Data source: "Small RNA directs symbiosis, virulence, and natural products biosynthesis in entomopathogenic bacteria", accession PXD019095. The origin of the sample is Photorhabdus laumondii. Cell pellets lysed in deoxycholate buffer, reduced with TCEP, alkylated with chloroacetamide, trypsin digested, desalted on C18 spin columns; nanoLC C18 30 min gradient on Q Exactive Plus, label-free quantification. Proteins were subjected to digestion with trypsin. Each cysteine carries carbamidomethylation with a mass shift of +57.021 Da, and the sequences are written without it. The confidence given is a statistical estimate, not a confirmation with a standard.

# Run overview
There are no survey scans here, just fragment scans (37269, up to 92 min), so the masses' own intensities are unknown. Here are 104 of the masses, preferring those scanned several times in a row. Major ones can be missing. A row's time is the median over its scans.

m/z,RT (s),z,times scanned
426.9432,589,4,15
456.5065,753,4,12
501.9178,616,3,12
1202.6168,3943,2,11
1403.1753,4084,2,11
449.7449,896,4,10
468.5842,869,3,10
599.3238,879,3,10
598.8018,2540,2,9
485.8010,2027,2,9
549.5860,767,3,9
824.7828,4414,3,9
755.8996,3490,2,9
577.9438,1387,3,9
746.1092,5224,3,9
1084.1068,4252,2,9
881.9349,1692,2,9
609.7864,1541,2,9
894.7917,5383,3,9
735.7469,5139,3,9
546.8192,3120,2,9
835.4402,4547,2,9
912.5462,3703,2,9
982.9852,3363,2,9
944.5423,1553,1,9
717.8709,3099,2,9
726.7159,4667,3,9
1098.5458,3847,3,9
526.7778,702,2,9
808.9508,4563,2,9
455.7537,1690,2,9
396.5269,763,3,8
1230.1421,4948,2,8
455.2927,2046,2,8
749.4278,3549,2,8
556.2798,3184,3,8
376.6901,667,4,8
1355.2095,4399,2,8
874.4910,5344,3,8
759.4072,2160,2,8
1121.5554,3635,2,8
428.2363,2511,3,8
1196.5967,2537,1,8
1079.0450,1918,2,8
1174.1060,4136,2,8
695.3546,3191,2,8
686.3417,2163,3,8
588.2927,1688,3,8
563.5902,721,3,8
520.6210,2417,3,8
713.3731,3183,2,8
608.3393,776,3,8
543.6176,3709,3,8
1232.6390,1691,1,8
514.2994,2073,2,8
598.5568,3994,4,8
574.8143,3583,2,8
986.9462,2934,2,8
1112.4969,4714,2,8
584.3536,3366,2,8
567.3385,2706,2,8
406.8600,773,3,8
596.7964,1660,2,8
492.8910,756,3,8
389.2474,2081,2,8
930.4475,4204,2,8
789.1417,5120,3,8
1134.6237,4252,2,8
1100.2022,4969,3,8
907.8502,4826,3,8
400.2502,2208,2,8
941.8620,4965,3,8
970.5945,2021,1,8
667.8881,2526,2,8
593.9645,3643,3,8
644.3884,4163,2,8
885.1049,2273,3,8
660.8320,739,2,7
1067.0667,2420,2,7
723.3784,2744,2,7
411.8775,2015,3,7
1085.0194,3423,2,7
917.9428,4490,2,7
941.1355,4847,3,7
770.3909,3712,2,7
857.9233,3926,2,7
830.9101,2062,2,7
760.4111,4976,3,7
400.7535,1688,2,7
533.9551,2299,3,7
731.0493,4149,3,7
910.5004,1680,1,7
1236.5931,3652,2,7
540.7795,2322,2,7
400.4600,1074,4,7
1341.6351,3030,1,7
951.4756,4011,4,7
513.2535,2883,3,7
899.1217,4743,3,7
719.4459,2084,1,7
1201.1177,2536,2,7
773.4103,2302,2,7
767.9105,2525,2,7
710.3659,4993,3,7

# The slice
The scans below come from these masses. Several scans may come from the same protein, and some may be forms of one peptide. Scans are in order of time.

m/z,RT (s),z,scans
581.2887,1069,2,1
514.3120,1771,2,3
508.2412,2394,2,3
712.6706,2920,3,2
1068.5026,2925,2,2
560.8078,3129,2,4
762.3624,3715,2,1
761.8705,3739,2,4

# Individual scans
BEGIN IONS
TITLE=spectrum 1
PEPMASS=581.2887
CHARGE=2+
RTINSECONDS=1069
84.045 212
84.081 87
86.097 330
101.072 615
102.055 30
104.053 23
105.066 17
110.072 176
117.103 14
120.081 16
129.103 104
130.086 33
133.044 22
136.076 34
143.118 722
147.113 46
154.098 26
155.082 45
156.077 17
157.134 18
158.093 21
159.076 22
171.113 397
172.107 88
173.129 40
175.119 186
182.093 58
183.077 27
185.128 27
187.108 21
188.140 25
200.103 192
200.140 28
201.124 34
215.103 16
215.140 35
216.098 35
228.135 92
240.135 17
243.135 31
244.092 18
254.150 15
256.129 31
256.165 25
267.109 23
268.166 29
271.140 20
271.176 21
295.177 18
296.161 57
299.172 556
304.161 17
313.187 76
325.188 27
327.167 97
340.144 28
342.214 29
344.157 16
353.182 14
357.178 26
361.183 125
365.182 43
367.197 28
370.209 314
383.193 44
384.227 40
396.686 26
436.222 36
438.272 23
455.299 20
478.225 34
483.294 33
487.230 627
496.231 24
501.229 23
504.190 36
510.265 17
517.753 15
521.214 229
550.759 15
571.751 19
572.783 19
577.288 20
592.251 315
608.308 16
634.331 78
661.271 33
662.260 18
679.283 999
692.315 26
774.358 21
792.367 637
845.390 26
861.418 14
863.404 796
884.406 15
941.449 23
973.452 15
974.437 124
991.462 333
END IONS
Explained peaks: 84.045 = Imm-E-18, 86.097 = Imm-L/I, 101.072 = Imm-Q, 102.055 = Imm-E, 133.044 = Imm-C(cam), 143.118 = a2, 157.134 = internal AL-28, 158.093 = y1-17, 159.076 = internal SA, 171.113 = b2, 172.107 = internal QA-28, 173.129 = internal LS-28, 175.119 = y1, 185.128 = internal AL, 200.103 = internal QA, 200.140 = internal VQ-28, 201.124 = internal LS, 228.135 = internal VQ, 271.176 = a3, 299.172 = b3, 304.161 = y2, 313.187 = internal QAL, 340.144 = y6^2, 342.214 = a4, 344.157 = y3-17, 353.182 = b4-17, 361.183 = y3, 370.209 = b4, 396.686 = y7^2, 455.299 = a5, 483.294 = b5, 487.230 = y9-18^2, 496.231 = y9^2, 504.190 = y4-17, 521.214 = y4, 592.251 = y5, 661.271 = y6-18, 662.260 = y6-17, 679.283 = y6, 774.358 = y7-18, 792.367 = y7, 845.390 = y8-18, 863.404 = y8, 973.452 = y9-18, 974.437 = y9-17, 991.462 = y9
Putative IDs:
#1 AVQALSACGER (prob. 99%)

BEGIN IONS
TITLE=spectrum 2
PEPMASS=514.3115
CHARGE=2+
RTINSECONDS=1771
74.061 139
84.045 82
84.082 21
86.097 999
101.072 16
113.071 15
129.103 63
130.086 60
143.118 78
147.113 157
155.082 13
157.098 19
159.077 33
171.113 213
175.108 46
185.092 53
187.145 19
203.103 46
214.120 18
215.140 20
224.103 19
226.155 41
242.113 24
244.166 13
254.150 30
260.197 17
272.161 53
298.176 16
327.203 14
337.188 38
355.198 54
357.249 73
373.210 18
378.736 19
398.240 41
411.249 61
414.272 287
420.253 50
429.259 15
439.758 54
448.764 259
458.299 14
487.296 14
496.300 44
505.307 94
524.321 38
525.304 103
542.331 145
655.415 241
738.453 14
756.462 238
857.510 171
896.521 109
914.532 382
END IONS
Explained peaks: 74.061 = Imm-T, 84.045 = Imm-Q-17, 84.082 = Imm-K-17, 86.097 = Imm-L/I, 101.072 = Imm-Q, 129.103 = y1-18, 130.086 = y1-17, 143.118 = a2, 147.113 = y1, 155.082 = internal GP, 159.077 = internal GT, 171.113 = b2, 175.108 = internal TT-28, 185.092 = internal TT-18, 187.145 = internal TL-28, 203.103 = internal TT, 215.140 = internal TL, 244.166 = a3, 254.150 = b3-18, 260.197 = y2, 272.161 = b3, 355.198 = b4-18, 357.249 = y3, 373.210 = b4, 378.736 = y7^2, 414.272 = y4, 420.253 = y8-18^2, 429.259 = y8^2, 448.764 = y9-18^2, 505.307 = precursor-18^2, 525.304 = y5-17, 542.331 = y5, 655.415 = y6, 738.453 = y7-18, 756.462 = y7, 857.510 = y8, 896.521 = y9-18, 914.532 = y9
Putative IDs:
#1 LGTTLQGPLK (prob. 99%)

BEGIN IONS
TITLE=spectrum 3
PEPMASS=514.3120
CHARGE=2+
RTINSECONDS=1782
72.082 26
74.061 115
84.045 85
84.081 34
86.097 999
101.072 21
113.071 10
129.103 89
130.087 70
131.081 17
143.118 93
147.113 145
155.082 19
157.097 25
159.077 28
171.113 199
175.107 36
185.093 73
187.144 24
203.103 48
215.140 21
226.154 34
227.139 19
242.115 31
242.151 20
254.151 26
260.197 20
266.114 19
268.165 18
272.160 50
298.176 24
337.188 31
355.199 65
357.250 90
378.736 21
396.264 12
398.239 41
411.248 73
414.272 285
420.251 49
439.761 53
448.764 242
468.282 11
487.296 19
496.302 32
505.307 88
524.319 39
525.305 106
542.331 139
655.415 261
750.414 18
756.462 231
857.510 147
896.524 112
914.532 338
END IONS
The same precursor as scan 2 and at about the same time. Shared peaks include that scan's y3, y4, y5, y6, y7, y7^2, y8 and y9.
Explained peaks: 74.061 = Imm-T, 84.045 = Imm-Q-17, 84.081 = Imm-K-17, 86.097 = Imm-L/I, 101.072 = Imm-Q, 129.103 = y1-18, 130.087 = y1-17, 131.081 = internal GT-28, 143.118 = a2, 147.113 = y1, 155.082 = internal GP, 159.077 = internal GT, 171.113 = b2, 175.107 = internal TT-28, 185.093 = internal TT-18, 187.144 = internal TL-28, 203.103 = internal TT, 215.140 = internal TL, 242.151 = internal LQ, 254.151 = b3-18, 260.197 = y2, 268.165 = internal GPL, 272.160 = b3, 355.199 = b4-18, 357.250 = y3, 378.736 = y7^2, 396.264 = y4-18, 414.272 = y4, 420.251 = y8-18^2, 448.764 = y9-18^2, 468.282 = b5-18, 505.307 = precursor-18^2, 525.305 = y5-17, 542.331 = y5, 655.415 = y6, 750.414 = b8-18, 756.462 = y7, 857.510 = y8, 896.524 = y9-18, 914.532 = y9
Putative IDs:
#1 LGTTLQGPLK (prob. 99%)

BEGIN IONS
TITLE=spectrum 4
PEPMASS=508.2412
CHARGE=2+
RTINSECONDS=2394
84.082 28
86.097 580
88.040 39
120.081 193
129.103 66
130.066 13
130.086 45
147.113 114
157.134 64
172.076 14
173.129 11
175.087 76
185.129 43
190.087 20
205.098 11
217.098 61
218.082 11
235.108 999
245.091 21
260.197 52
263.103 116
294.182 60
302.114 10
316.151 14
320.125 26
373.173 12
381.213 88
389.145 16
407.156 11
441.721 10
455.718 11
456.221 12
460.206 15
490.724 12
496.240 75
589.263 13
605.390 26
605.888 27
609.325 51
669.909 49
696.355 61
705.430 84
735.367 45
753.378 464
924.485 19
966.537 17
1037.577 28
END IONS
Explained peaks: 84.082 = Imm-K-17, 86.097 = Imm-L/I, 88.040 = a1, 120.081 = Imm-F, 129.103 = y1-18, 130.086 = y1-17, 147.113 = y1, 205.098 = internal FG, 235.108 = a2, 245.091 = b2-18, 263.103 = b2, 294.182 = y2, 302.114 = b3-18, 316.151 = internal SID, 320.125 = b3, 373.173 = internal GSID, 381.213 = y3, 389.145 = b4-18, 407.156 = b4, 441.721 = y8-18^2, 496.240 = y4, 609.325 = y5, 696.355 = y6, 735.367 = y7-18, 753.378 = y7
Putative IDs:
#1 DFGSIDSFK (prob. 99%)

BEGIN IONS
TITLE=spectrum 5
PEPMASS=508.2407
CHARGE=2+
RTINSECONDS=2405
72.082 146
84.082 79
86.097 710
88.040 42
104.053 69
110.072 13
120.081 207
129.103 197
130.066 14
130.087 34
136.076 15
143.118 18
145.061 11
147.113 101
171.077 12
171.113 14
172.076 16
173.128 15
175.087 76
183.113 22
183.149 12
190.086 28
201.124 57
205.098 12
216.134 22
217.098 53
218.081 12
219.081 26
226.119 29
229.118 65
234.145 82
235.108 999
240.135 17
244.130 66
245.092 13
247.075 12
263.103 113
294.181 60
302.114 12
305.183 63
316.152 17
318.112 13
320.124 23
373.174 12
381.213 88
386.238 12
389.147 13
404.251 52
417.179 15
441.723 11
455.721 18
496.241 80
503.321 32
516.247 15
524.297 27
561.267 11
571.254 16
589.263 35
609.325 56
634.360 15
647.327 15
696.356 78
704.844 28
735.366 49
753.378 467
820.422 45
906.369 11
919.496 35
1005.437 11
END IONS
Same precursor as scan 4 and at about the same time. The peaks in common include scan 4's b3, y1, y2, y3, y4, y5, y6 and y7.
Explained peaks: 84.082 = Imm-K-17, 86.097 = Imm-L/I, 88.040 = a1, 120.081 = Imm-F, 129.103 = y1-18, 130.087 = y1-17, 145.061 = internal GS, 147.113 = y1, 173.128 = internal SI-28, 183.113 = internal SI-18, 201.124 = internal SI, 205.098 = internal FG, 235.108 = a2, 245.092 = b2-18, 263.103 = b2, 294.181 = y2, 302.114 = b3-18, 316.152 = internal SID, 320.124 = b3, 373.174 = internal GSID, 381.213 = y3, 389.147 = b4-18, 441.723 = y8-18^2, 496.241 = y4, 609.325 = y5, 696.356 = y6, 735.366 = y7-18, 753.378 = y7
Putative IDs:
#1 DFGSIDSFK (prob. 99%)
Probable second peptide in the scan: IDMDKVDAMVVASK [z=3] - 229.118 = b2, 234.145 = y2, 305.183 = y3, 404.251 = y4, 503.321 = y5, 634.360 = y6, 820.422 = y8, 919.496 = y9

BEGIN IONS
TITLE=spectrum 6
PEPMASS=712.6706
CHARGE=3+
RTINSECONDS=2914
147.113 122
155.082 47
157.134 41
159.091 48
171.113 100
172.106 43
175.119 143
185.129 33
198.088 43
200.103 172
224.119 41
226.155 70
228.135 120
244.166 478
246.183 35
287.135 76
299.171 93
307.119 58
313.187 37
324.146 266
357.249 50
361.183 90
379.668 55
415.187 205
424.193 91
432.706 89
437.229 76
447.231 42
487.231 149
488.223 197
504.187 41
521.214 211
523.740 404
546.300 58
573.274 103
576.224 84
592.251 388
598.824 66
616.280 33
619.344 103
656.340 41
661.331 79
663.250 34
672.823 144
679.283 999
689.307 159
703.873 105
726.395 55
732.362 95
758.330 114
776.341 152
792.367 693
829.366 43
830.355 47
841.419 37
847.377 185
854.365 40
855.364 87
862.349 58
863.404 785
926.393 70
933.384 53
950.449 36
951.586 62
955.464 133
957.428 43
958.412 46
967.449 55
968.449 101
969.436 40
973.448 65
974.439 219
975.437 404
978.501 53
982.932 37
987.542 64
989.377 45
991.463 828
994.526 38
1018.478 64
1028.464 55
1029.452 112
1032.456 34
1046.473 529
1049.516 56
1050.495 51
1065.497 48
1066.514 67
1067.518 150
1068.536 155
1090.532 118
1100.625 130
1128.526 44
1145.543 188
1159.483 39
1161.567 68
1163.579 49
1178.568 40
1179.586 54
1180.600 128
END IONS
Against scan 1, this peptide measures about 974.43 Da heavier. Shared peaks include scan 1's y1, y3, y4, y5, y6, y7, y8 and y9. Moved by the same mass: scan 1's b2 to 1145.543 (b11 here).
Explained peaks: 157.134 = internal AL-28, 171.113 = internal AV, 172.106 = internal AQ-28, 175.119 = y1, 185.129 = internal AL, 200.103 = internal AQ, 228.135 = internal VQ, 287.135 = y2-17, 299.171 = internal QAV, 313.187 = internal QAL, 361.183 = y3, 487.231 = y9-18^2, 504.187 = y4-17, 521.214 = y4, 576.224 = internal PNCGF, 592.251 = y5, 663.250 = internal PNCGFS, 679.283 = y6, 689.307 = b6, 758.330 = b7-18, 776.341 = b7, 792.367 = y7, 829.366 = b8-18, 830.355 = b8-17, 847.377 = b8, 863.404 = y8, 957.428 = b9-18, 958.412 = b9-17, 973.448 = y9-18, 974.439 = y9-17, 975.437 = b9, 991.463 = y9, 1018.478 = a10, 1028.464 = b10-18, 1029.452 = b10-17, 1046.473 = b10, 1090.532 = y10, 1145.543 = b11, 1161.567 = y11
Putative IDs:
#1 LPNCGFSAQAVQALSACGER (prob. 95%)

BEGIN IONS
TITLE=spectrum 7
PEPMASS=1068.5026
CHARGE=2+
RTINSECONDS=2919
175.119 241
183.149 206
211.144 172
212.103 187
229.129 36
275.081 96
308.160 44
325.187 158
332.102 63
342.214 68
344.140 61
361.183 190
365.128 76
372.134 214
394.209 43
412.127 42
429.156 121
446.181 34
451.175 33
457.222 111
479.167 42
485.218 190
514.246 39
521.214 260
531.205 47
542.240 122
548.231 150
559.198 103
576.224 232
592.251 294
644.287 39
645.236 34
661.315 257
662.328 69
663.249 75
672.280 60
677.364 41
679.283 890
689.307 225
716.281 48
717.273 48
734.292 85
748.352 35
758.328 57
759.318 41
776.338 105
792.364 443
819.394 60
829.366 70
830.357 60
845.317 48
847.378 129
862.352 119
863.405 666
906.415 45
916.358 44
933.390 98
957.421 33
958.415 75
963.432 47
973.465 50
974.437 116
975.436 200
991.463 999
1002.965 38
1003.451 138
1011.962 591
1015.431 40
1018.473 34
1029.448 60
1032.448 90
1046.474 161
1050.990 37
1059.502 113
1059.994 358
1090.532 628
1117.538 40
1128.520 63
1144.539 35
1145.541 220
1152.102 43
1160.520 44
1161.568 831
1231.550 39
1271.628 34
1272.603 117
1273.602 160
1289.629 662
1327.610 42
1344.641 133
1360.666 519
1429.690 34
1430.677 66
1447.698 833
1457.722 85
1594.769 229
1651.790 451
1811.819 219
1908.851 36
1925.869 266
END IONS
Same neutral mass as scan 6, in a different charge state and at about the same time. Recurring here: that scan's y4, y5, y6, y7, y8, y9, y10 and y11.
Explained peaks: 175.119 = y1, 183.149 = a2, 211.144 = b2, 212.103 = internal PN, 275.081 = internal NC, 308.160 = b3-17, 325.187 = b3, 332.102 = internal NCG, 361.183 = y3, 365.128 = internal CGF, 372.134 = internal PNC, 429.156 = internal PNCG, 457.222 = a4, 479.167 = internal NCGF, 485.218 = b4, 514.246 = a5, 521.214 = y4, 542.240 = b5, 576.224 = internal PNCGF, 592.251 = y5, 661.315 = a6, 662.328 = a6 iso1, 663.249 = internal PNCGFS, 672.280 = b6-17, 679.283 = y6, 689.307 = b6, 748.352 = a7, 758.328 = b7-18, 759.318 = b7-17, 776.338 = b7, 792.364 = y7, 819.394 = a8, 829.366 = b8-18, 830.357 = b8-17, 847.378 = b8, 863.405 = y8, 906.415 = y17^2, 957.421 = b9-18, 958.415 = b9-17, 963.432 = y18^2, 974.437 = y9-17, 975.436 = b9, 991.463 = y9, 1003.451 = y19-17^2, 1011.962 = y19^2, 1018.473 = a10, 1029.448 = b10-17, 1046.474 = b10, 1059.502 = precursor-18^2, 1059.994 = precursor-17^2, 1090.532 = y10, 1117.538 = a11, 1128.520 = b11-17, 1144.539 = y11-17, 1145.541 = b11, 1161.568 = y11, 1271.628 = y12-18, 1272.603 = y12-17, 1273.602 = b12, 1289.629 = y12, 1327.610 = b13-17, 1344.641 = b13, 1360.666 = y13, 1429.690 = y14-18, 1430.677 = y14-17, 1447.698 = y14, 1457.722 = b14, 1594.769 = y15, 1651.790 = y16, 1811.819 = y17, 1908.851 = y18-17, 1925.869 = y18
Putative IDs:
#1 LPNCGFSAQAVQALSACGER (prob. 99%)

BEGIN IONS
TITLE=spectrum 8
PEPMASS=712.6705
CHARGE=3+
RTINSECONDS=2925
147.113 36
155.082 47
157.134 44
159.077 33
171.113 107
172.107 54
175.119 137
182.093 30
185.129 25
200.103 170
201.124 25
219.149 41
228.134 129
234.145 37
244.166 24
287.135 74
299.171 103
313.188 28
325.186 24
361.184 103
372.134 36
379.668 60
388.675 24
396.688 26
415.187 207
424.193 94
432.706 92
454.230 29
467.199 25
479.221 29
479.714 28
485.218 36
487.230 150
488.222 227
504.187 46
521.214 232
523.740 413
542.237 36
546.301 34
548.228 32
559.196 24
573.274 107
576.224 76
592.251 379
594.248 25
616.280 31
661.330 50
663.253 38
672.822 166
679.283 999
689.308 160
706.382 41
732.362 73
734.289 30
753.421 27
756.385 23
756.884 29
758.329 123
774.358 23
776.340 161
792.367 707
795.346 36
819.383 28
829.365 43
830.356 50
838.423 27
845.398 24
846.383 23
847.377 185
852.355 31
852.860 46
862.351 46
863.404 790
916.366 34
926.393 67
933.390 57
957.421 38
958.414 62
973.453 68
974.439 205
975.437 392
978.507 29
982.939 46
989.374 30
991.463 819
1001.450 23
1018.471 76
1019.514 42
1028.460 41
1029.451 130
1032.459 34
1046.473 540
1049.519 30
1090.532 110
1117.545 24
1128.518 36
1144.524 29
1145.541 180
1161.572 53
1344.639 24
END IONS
Same precursor as scan 6 and at about the same time. Recurring here: scan 6's y4, y5, y6, y7, y8, y9, y10 and y11.
Explained peaks: 157.134 = internal AL-28, 159.077 = internal SA, 171.113 = internal AV, 172.107 = internal AQ-28, 175.119 = y1, 185.129 = internal AL, 200.103 = internal AQ, 201.124 = internal LS, 228.134 = internal VQ, 287.135 = y2-17, 299.171 = internal QAV, 313.188 = internal QAL, 325.186 = b3, 361.184 = y3, 372.134 = internal PNC, 396.688 = y7^2, 485.218 = b4, 487.230 = y9-18^2, 504.187 = y4-17, 521.214 = y4, 542.237 = b5, 576.224 = internal PNCGF, 592.251 = y5, 663.253 = internal PNCGFS, 679.283 = y6, 689.308 = b6, 758.329 = b7-18, 774.358 = y7-18, 776.340 = b7, 792.367 = y7, 819.383 = a8, 829.365 = b8-18, 830.356 = b8-17, 845.398 = y8-18, 846.383 = y8-17, 847.377 = b8, 863.404 = y8, 957.421 = b9-18, 958.414 = b9-17, 973.453 = y9-18, 974.439 = y9-17, 975.437 = b9, 991.463 = y9, 1018.471 = a10, 1028.460 = b10-18, 1029.451 = b10-17, 1046.473 = b10, 1090.532 = y10, 1117.545 = a11, 1128.518 = b11-17, 1145.541 = b11, 1161.572 = y11, 1344.639 = b13
Putative IDs:
#1 LPNCGFSAQAVQALSACGER (prob. 90%)
#2 PLNCGFSAQAVQALSACGER (prob. 5%)
The peaks leave doubt about the order of one residue pair.

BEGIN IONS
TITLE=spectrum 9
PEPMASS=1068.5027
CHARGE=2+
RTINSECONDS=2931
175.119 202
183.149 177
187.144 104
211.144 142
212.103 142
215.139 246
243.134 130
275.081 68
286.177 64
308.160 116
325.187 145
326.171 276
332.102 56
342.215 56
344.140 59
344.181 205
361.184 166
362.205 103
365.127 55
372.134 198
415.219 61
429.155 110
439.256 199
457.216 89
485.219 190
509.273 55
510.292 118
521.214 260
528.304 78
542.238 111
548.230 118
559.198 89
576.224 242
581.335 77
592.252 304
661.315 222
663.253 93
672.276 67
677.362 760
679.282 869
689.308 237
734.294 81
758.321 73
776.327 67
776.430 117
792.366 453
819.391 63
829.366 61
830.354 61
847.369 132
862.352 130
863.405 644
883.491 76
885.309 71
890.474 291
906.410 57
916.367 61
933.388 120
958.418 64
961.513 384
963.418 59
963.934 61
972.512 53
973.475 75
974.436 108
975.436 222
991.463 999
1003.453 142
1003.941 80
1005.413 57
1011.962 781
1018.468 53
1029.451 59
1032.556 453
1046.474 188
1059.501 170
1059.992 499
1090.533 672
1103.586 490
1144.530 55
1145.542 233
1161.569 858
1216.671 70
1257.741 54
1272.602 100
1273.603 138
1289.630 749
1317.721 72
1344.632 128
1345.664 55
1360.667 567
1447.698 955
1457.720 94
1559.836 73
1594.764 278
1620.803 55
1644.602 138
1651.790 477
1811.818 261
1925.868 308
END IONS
The same precursor as scan 7 and at about the same time. The peaks in common include that scan's y13, y14, y15, y16, y17, y17^2, y18 and y19^2.
Explained peaks: 175.119 = y1, 183.149 = a2, 211.144 = b2, 212.103 = internal PN, 275.081 = internal NC, 308.160 = b3-17, 325.187 = b3, 332.102 = internal NCG, 361.184 = y3, 365.127 = internal CGF, 372.134 = internal PNC, 429.155 = internal PNCG, 485.219 = b4, 521.214 = y4, 542.238 = b5, 576.224 = internal PNCGF, 592.252 = y5, 661.315 = a6, 663.253 = internal PNCGFS, 672.276 = b6-17, 679.282 = y6, 689.308 = b6, 792.366 = y7, 829.366 = b8-18, 830.354 = b8-17, 863.405 = y8, 906.410 = y17^2, 958.418 = b9-17, 974.436 = y9-17, 975.436 = b9, 991.463 = y9, 1003.453 = y19-17^2, 1003.941 = y19-17^2 iso1, 1011.962 = y19^2, 1018.468 = a10, 1029.451 = b10-17, 1046.474 = b10, 1059.501 = precursor-18^2, 1059.992 = precursor-17^2, 1090.533 = y10, 1145.542 = b11, 1161.569 = y11, 1272.602 = y12-17, 1273.603 = b12, 1289.630 = y12, 1344.632 = b13, 1360.667 = y13, 1447.698 = y14, 1457.720 = b14, 1594.764 = y15, 1651.790 = y16, 1811.818 = y17, 1925.868 = y18
Putative IDs:
#1 LPNCGFSAQAVQALSACGER (prob. 99%)

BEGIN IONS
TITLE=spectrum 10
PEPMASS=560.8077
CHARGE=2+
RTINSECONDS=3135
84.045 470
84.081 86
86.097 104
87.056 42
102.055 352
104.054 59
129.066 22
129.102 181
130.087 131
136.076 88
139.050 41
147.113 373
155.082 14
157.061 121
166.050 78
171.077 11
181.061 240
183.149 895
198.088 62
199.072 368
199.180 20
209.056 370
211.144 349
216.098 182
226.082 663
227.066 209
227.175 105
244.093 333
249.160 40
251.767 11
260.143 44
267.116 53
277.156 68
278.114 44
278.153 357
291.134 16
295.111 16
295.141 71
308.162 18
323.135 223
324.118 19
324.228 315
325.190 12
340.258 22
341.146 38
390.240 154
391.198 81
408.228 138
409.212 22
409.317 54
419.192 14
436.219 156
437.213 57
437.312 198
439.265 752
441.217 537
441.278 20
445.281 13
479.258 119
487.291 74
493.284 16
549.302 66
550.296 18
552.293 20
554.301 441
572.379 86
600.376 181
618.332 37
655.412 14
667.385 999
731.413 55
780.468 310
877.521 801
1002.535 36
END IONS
Explained peaks: 84.045 = Imm-E-18, 84.081 = Imm-K-17, 86.097 = Imm-L/I, 87.056 = Imm-N, 102.055 = a1, 104.054 = Imm-M, 129.102 = y1-18, 130.087 = y1-17, 136.076 = Imm-Y, 147.113 = y1, 183.149 = internal PI-28, 199.180 = internal IL-28, 211.144 = internal PI, 216.098 = a2, 226.082 = b2-18, 227.066 = b2-17, 227.175 = internal IL, 244.093 = b2, 249.160 = internal LY-28, 260.143 = y2-18, 267.116 = internal YM-28, 277.156 = internal LY, 278.153 = y2, 295.111 = internal YM, 323.135 = b3-18, 324.118 = b3-17, 324.228 = internal PIL, 325.190 = internal NPI, 340.258 = internal ILL, 341.146 = b3, 390.240 = internal LLY, 436.219 = b4-18, 437.312 = internal PILL, 439.265 = y7^2, 441.217 = y3, 549.302 = b5-18, 552.293 = precursor-17^2, 554.301 = y4, 600.376 = internal PILLY, 667.385 = y5, 731.413 = internal PILLYM, 780.468 = y6, 877.521 = y7
Putative IDs:
#1 ENPILLYMK (prob. 99%)

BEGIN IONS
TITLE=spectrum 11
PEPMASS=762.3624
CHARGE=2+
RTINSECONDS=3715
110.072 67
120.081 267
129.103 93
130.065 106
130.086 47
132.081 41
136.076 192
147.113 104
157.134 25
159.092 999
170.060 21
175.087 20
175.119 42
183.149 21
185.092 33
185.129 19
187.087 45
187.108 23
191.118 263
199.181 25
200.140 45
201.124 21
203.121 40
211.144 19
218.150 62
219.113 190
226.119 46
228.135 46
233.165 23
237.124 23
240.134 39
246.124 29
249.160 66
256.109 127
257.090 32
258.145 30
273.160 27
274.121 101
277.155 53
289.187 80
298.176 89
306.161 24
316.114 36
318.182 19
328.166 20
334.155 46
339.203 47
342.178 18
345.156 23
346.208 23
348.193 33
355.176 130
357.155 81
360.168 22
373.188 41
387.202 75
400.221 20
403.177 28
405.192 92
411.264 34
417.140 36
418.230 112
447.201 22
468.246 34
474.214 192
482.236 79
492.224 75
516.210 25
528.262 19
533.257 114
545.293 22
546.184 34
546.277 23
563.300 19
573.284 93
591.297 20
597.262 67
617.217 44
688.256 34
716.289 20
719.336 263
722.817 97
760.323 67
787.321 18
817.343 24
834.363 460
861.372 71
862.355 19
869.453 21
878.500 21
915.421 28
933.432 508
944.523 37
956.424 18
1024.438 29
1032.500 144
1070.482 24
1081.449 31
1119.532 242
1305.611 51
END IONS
Explained peaks: 120.081 = Imm-F, 129.103 = y1-18, 130.086 = y1-17, 147.113 = y1, 159.092 = Imm-W, 187.108 = internal SV, 191.118 = a2, 200.140 = y2-18, 201.124 = y2-17, 218.150 = y2, 219.113 = b2, 246.124 = internal WS-28, 256.109 = internal WS-18, 274.121 = internal WS, 289.187 = y3, 306.161 = internal FW-28, 316.114 = internal DEA, 334.155 = internal FW, 355.176 = internal WSV-18, 360.168 = y6^2, 373.188 = internal WSV, 400.221 = y4-18, 405.192 = b3, 417.140 = internal N(deam)WD, 418.230 = y4, 474.214 = b4-18, 492.224 = b4, 516.210 = internal VN(deam)WD, 533.257 = y5, 546.184 = internal N(deam)WDE, 563.300 = a5, 573.284 = b5-18, 591.297 = b5, 719.336 = y6, 817.343 = y7-17, 834.363 = y7, 915.421 = y8-18, 933.432 = y8, 1032.500 = y9, 1119.532 = y10, 1305.611 = y11
Putative IDs:
#1 AFWSVVN(deam)WDEAAK (prob. 99%)

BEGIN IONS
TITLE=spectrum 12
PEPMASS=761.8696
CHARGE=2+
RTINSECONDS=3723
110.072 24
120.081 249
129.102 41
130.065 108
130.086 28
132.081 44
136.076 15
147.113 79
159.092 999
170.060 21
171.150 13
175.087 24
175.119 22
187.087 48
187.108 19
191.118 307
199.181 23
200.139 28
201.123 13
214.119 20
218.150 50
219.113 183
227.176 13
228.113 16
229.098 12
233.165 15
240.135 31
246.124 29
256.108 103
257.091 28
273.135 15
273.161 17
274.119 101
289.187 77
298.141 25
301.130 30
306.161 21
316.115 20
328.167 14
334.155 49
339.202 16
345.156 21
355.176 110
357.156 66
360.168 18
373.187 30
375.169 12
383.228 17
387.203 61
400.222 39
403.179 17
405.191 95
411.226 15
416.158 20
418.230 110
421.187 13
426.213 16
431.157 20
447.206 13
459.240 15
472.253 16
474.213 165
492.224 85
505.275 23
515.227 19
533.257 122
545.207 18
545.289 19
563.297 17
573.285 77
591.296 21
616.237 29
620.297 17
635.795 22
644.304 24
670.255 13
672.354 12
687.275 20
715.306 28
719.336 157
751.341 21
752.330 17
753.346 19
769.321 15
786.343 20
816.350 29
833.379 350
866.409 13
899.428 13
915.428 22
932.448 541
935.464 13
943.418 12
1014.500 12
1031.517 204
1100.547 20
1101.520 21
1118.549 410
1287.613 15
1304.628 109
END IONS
Relative to scan 11, the neutral mass is about 0.99 Da lighter. Recurring here: scan 11's b5, y1, y2, y3, y4, y5, y6 and y6^2. Shifted by that mass: scan 11's y7 to 833.379, y8 to 932.448, y9 to 1031.517, y10 to 1118.549, y11 to 1304.628.
Explained peaks: 120.081 = Imm-F, 129.102 = y1-18, 130.086 = y1-17, 147.113 = y1, 159.092 = Imm-W, 187.108 = internal SV, 191.118 = a2, 200.139 = y2-18, 201.123 = y2-17, 214.119 = internal VN, 218.150 = y2, 219.113 = b2, 246.124 = internal WS-28, 256.108 = internal WS-18, 273.135 = internal NW-28, 274.119 = internal WS, 289.187 = y3, 301.130 = internal NW, 306.161 = internal FW-28, 316.115 = internal DEA, 334.155 = internal FW, 355.176 = internal WSV-18, 360.168 = y6^2, 373.187 = internal WSV, 400.222 = y4-18, 403.179 = internal FWS-18, 405.191 = b3, 416.158 = internal NWD, 418.230 = y4, 421.187 = internal FWS, 431.157 = internal WDE, 472.253 = internal WSVV, 474.213 = b4-18, 492.224 = b4, 515.227 = internal VNWD, 533.257 = y5, 545.207 = internal NWDE, 563.297 = a5, 573.285 = b5-18, 591.296 = b5, 644.304 = y11-17^2, 672.354 = b6-18, 719.336 = y6, 816.350 = y7-17, 833.379 = y7, 915.428 = y8-17, 932.448 = y8, 1031.517 = y9, 1100.547 = y10-18, 1101.520 = y10-17, 1118.549 = y10, 1304.628 = y11
Putative IDs:
#1 AFWSVVNWDEAAK (prob. 99%)

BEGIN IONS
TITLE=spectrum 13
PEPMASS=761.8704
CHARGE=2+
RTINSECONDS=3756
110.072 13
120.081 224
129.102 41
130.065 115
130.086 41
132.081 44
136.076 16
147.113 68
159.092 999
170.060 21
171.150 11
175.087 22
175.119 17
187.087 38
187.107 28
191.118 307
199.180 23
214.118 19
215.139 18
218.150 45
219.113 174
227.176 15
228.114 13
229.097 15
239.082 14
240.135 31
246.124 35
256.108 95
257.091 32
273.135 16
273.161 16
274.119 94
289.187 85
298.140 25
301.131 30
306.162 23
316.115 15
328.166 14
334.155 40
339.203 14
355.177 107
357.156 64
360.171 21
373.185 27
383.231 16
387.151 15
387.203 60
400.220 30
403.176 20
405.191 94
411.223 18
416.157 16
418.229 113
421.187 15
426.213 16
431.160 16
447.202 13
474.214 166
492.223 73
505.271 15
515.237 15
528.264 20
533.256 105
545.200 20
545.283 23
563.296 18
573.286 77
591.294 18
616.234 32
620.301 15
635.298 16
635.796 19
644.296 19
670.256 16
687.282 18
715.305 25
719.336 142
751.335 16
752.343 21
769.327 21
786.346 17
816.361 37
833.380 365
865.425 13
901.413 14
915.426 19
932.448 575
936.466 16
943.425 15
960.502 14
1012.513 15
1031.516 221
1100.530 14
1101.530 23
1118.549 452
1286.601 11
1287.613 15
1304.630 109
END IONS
Same precursor as scan 12. Shared peaks include scan 12's y5, y6, y6^2, y7, y8, y9, y10 and y11.
Explained peaks: 120.081 = Imm-F, 129.102 = y1-18, 130.086 = y1-17, 147.113 = y1, 159.092 = Imm-W, 187.107 = internal SV, 191.118 = a2, 214.118 = internal VN, 218.150 = y2, 219.113 = b2, 246.124 = internal WS-28, 256.108 = internal WS-18, 273.135 = internal NW-28, 274.119 = internal WS, 289.187 = y3, 301.131 = internal NW, 306.162 = internal FW-28, 316.115 = internal DEA, 334.155 = internal FW, 355.177 = internal WSV-18, 360.171 = y6^2, 373.185 = internal WSV, 387.151 = internal DEAA, 400.220 = y4-18, 403.176 = internal FWS-18, 405.191 = b3, 416.157 = internal NWD, 418.229 = y4, 421.187 = internal FWS, 431.160 = internal WDE, 474.214 = b4-18, 492.223 = b4, 533.256 = y5, 545.200 = internal NWDE, 563.296 = a5, 573.286 = b5-18, 591.294 = b5, 719.336 = y6, 833.380 = y7, 915.426 = y8-17, 932.448 = y8, 1031.516 = y9, 1100.530 = y10-18, 1101.530 = y10-17, 1118.549 = y10, 1304.630 = y11
Putative IDs:
#1 AFWSVVNWDEAAK (prob. 99%)

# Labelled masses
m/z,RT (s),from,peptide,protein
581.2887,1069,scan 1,AVQALSACGER,Glutaredoxin (A0A6L9JLU1)
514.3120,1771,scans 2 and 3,LGTTLQGPLK,sodA
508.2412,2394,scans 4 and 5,DFGSIDSFK,sodA
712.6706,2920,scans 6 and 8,LPNCGFSAQAVQALSACGER,Glutaredoxin (A0A6L9JLU1)
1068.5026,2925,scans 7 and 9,LPNCGFSAQAVQALSACGER,Glutaredoxin (A0A6L9JLU1)
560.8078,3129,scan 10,ENPILLYMK,Glutaredoxin (A0A6L9JLU1)
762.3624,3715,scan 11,AFWSVVN(deam)WDEAAK,sodA
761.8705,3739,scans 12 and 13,AFWSVVNWDEAAK,sodA

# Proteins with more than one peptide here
- Scans 1, 6, 7, 8, 9 and 10: 3 peptides of Glutaredoxin (GPY51_02095, A0A6L9JLU1). These scans cover residues 14-22 and 27-46 of its 116 residues.
- Scans 2, 3, 4, 5, 11, 12 and 13: 3 peptides of Superoxide dismutase (sodA, A0A6L9JLF5). These scans cover residues 91-100, 106-114 and 189-201 of its 208 residues.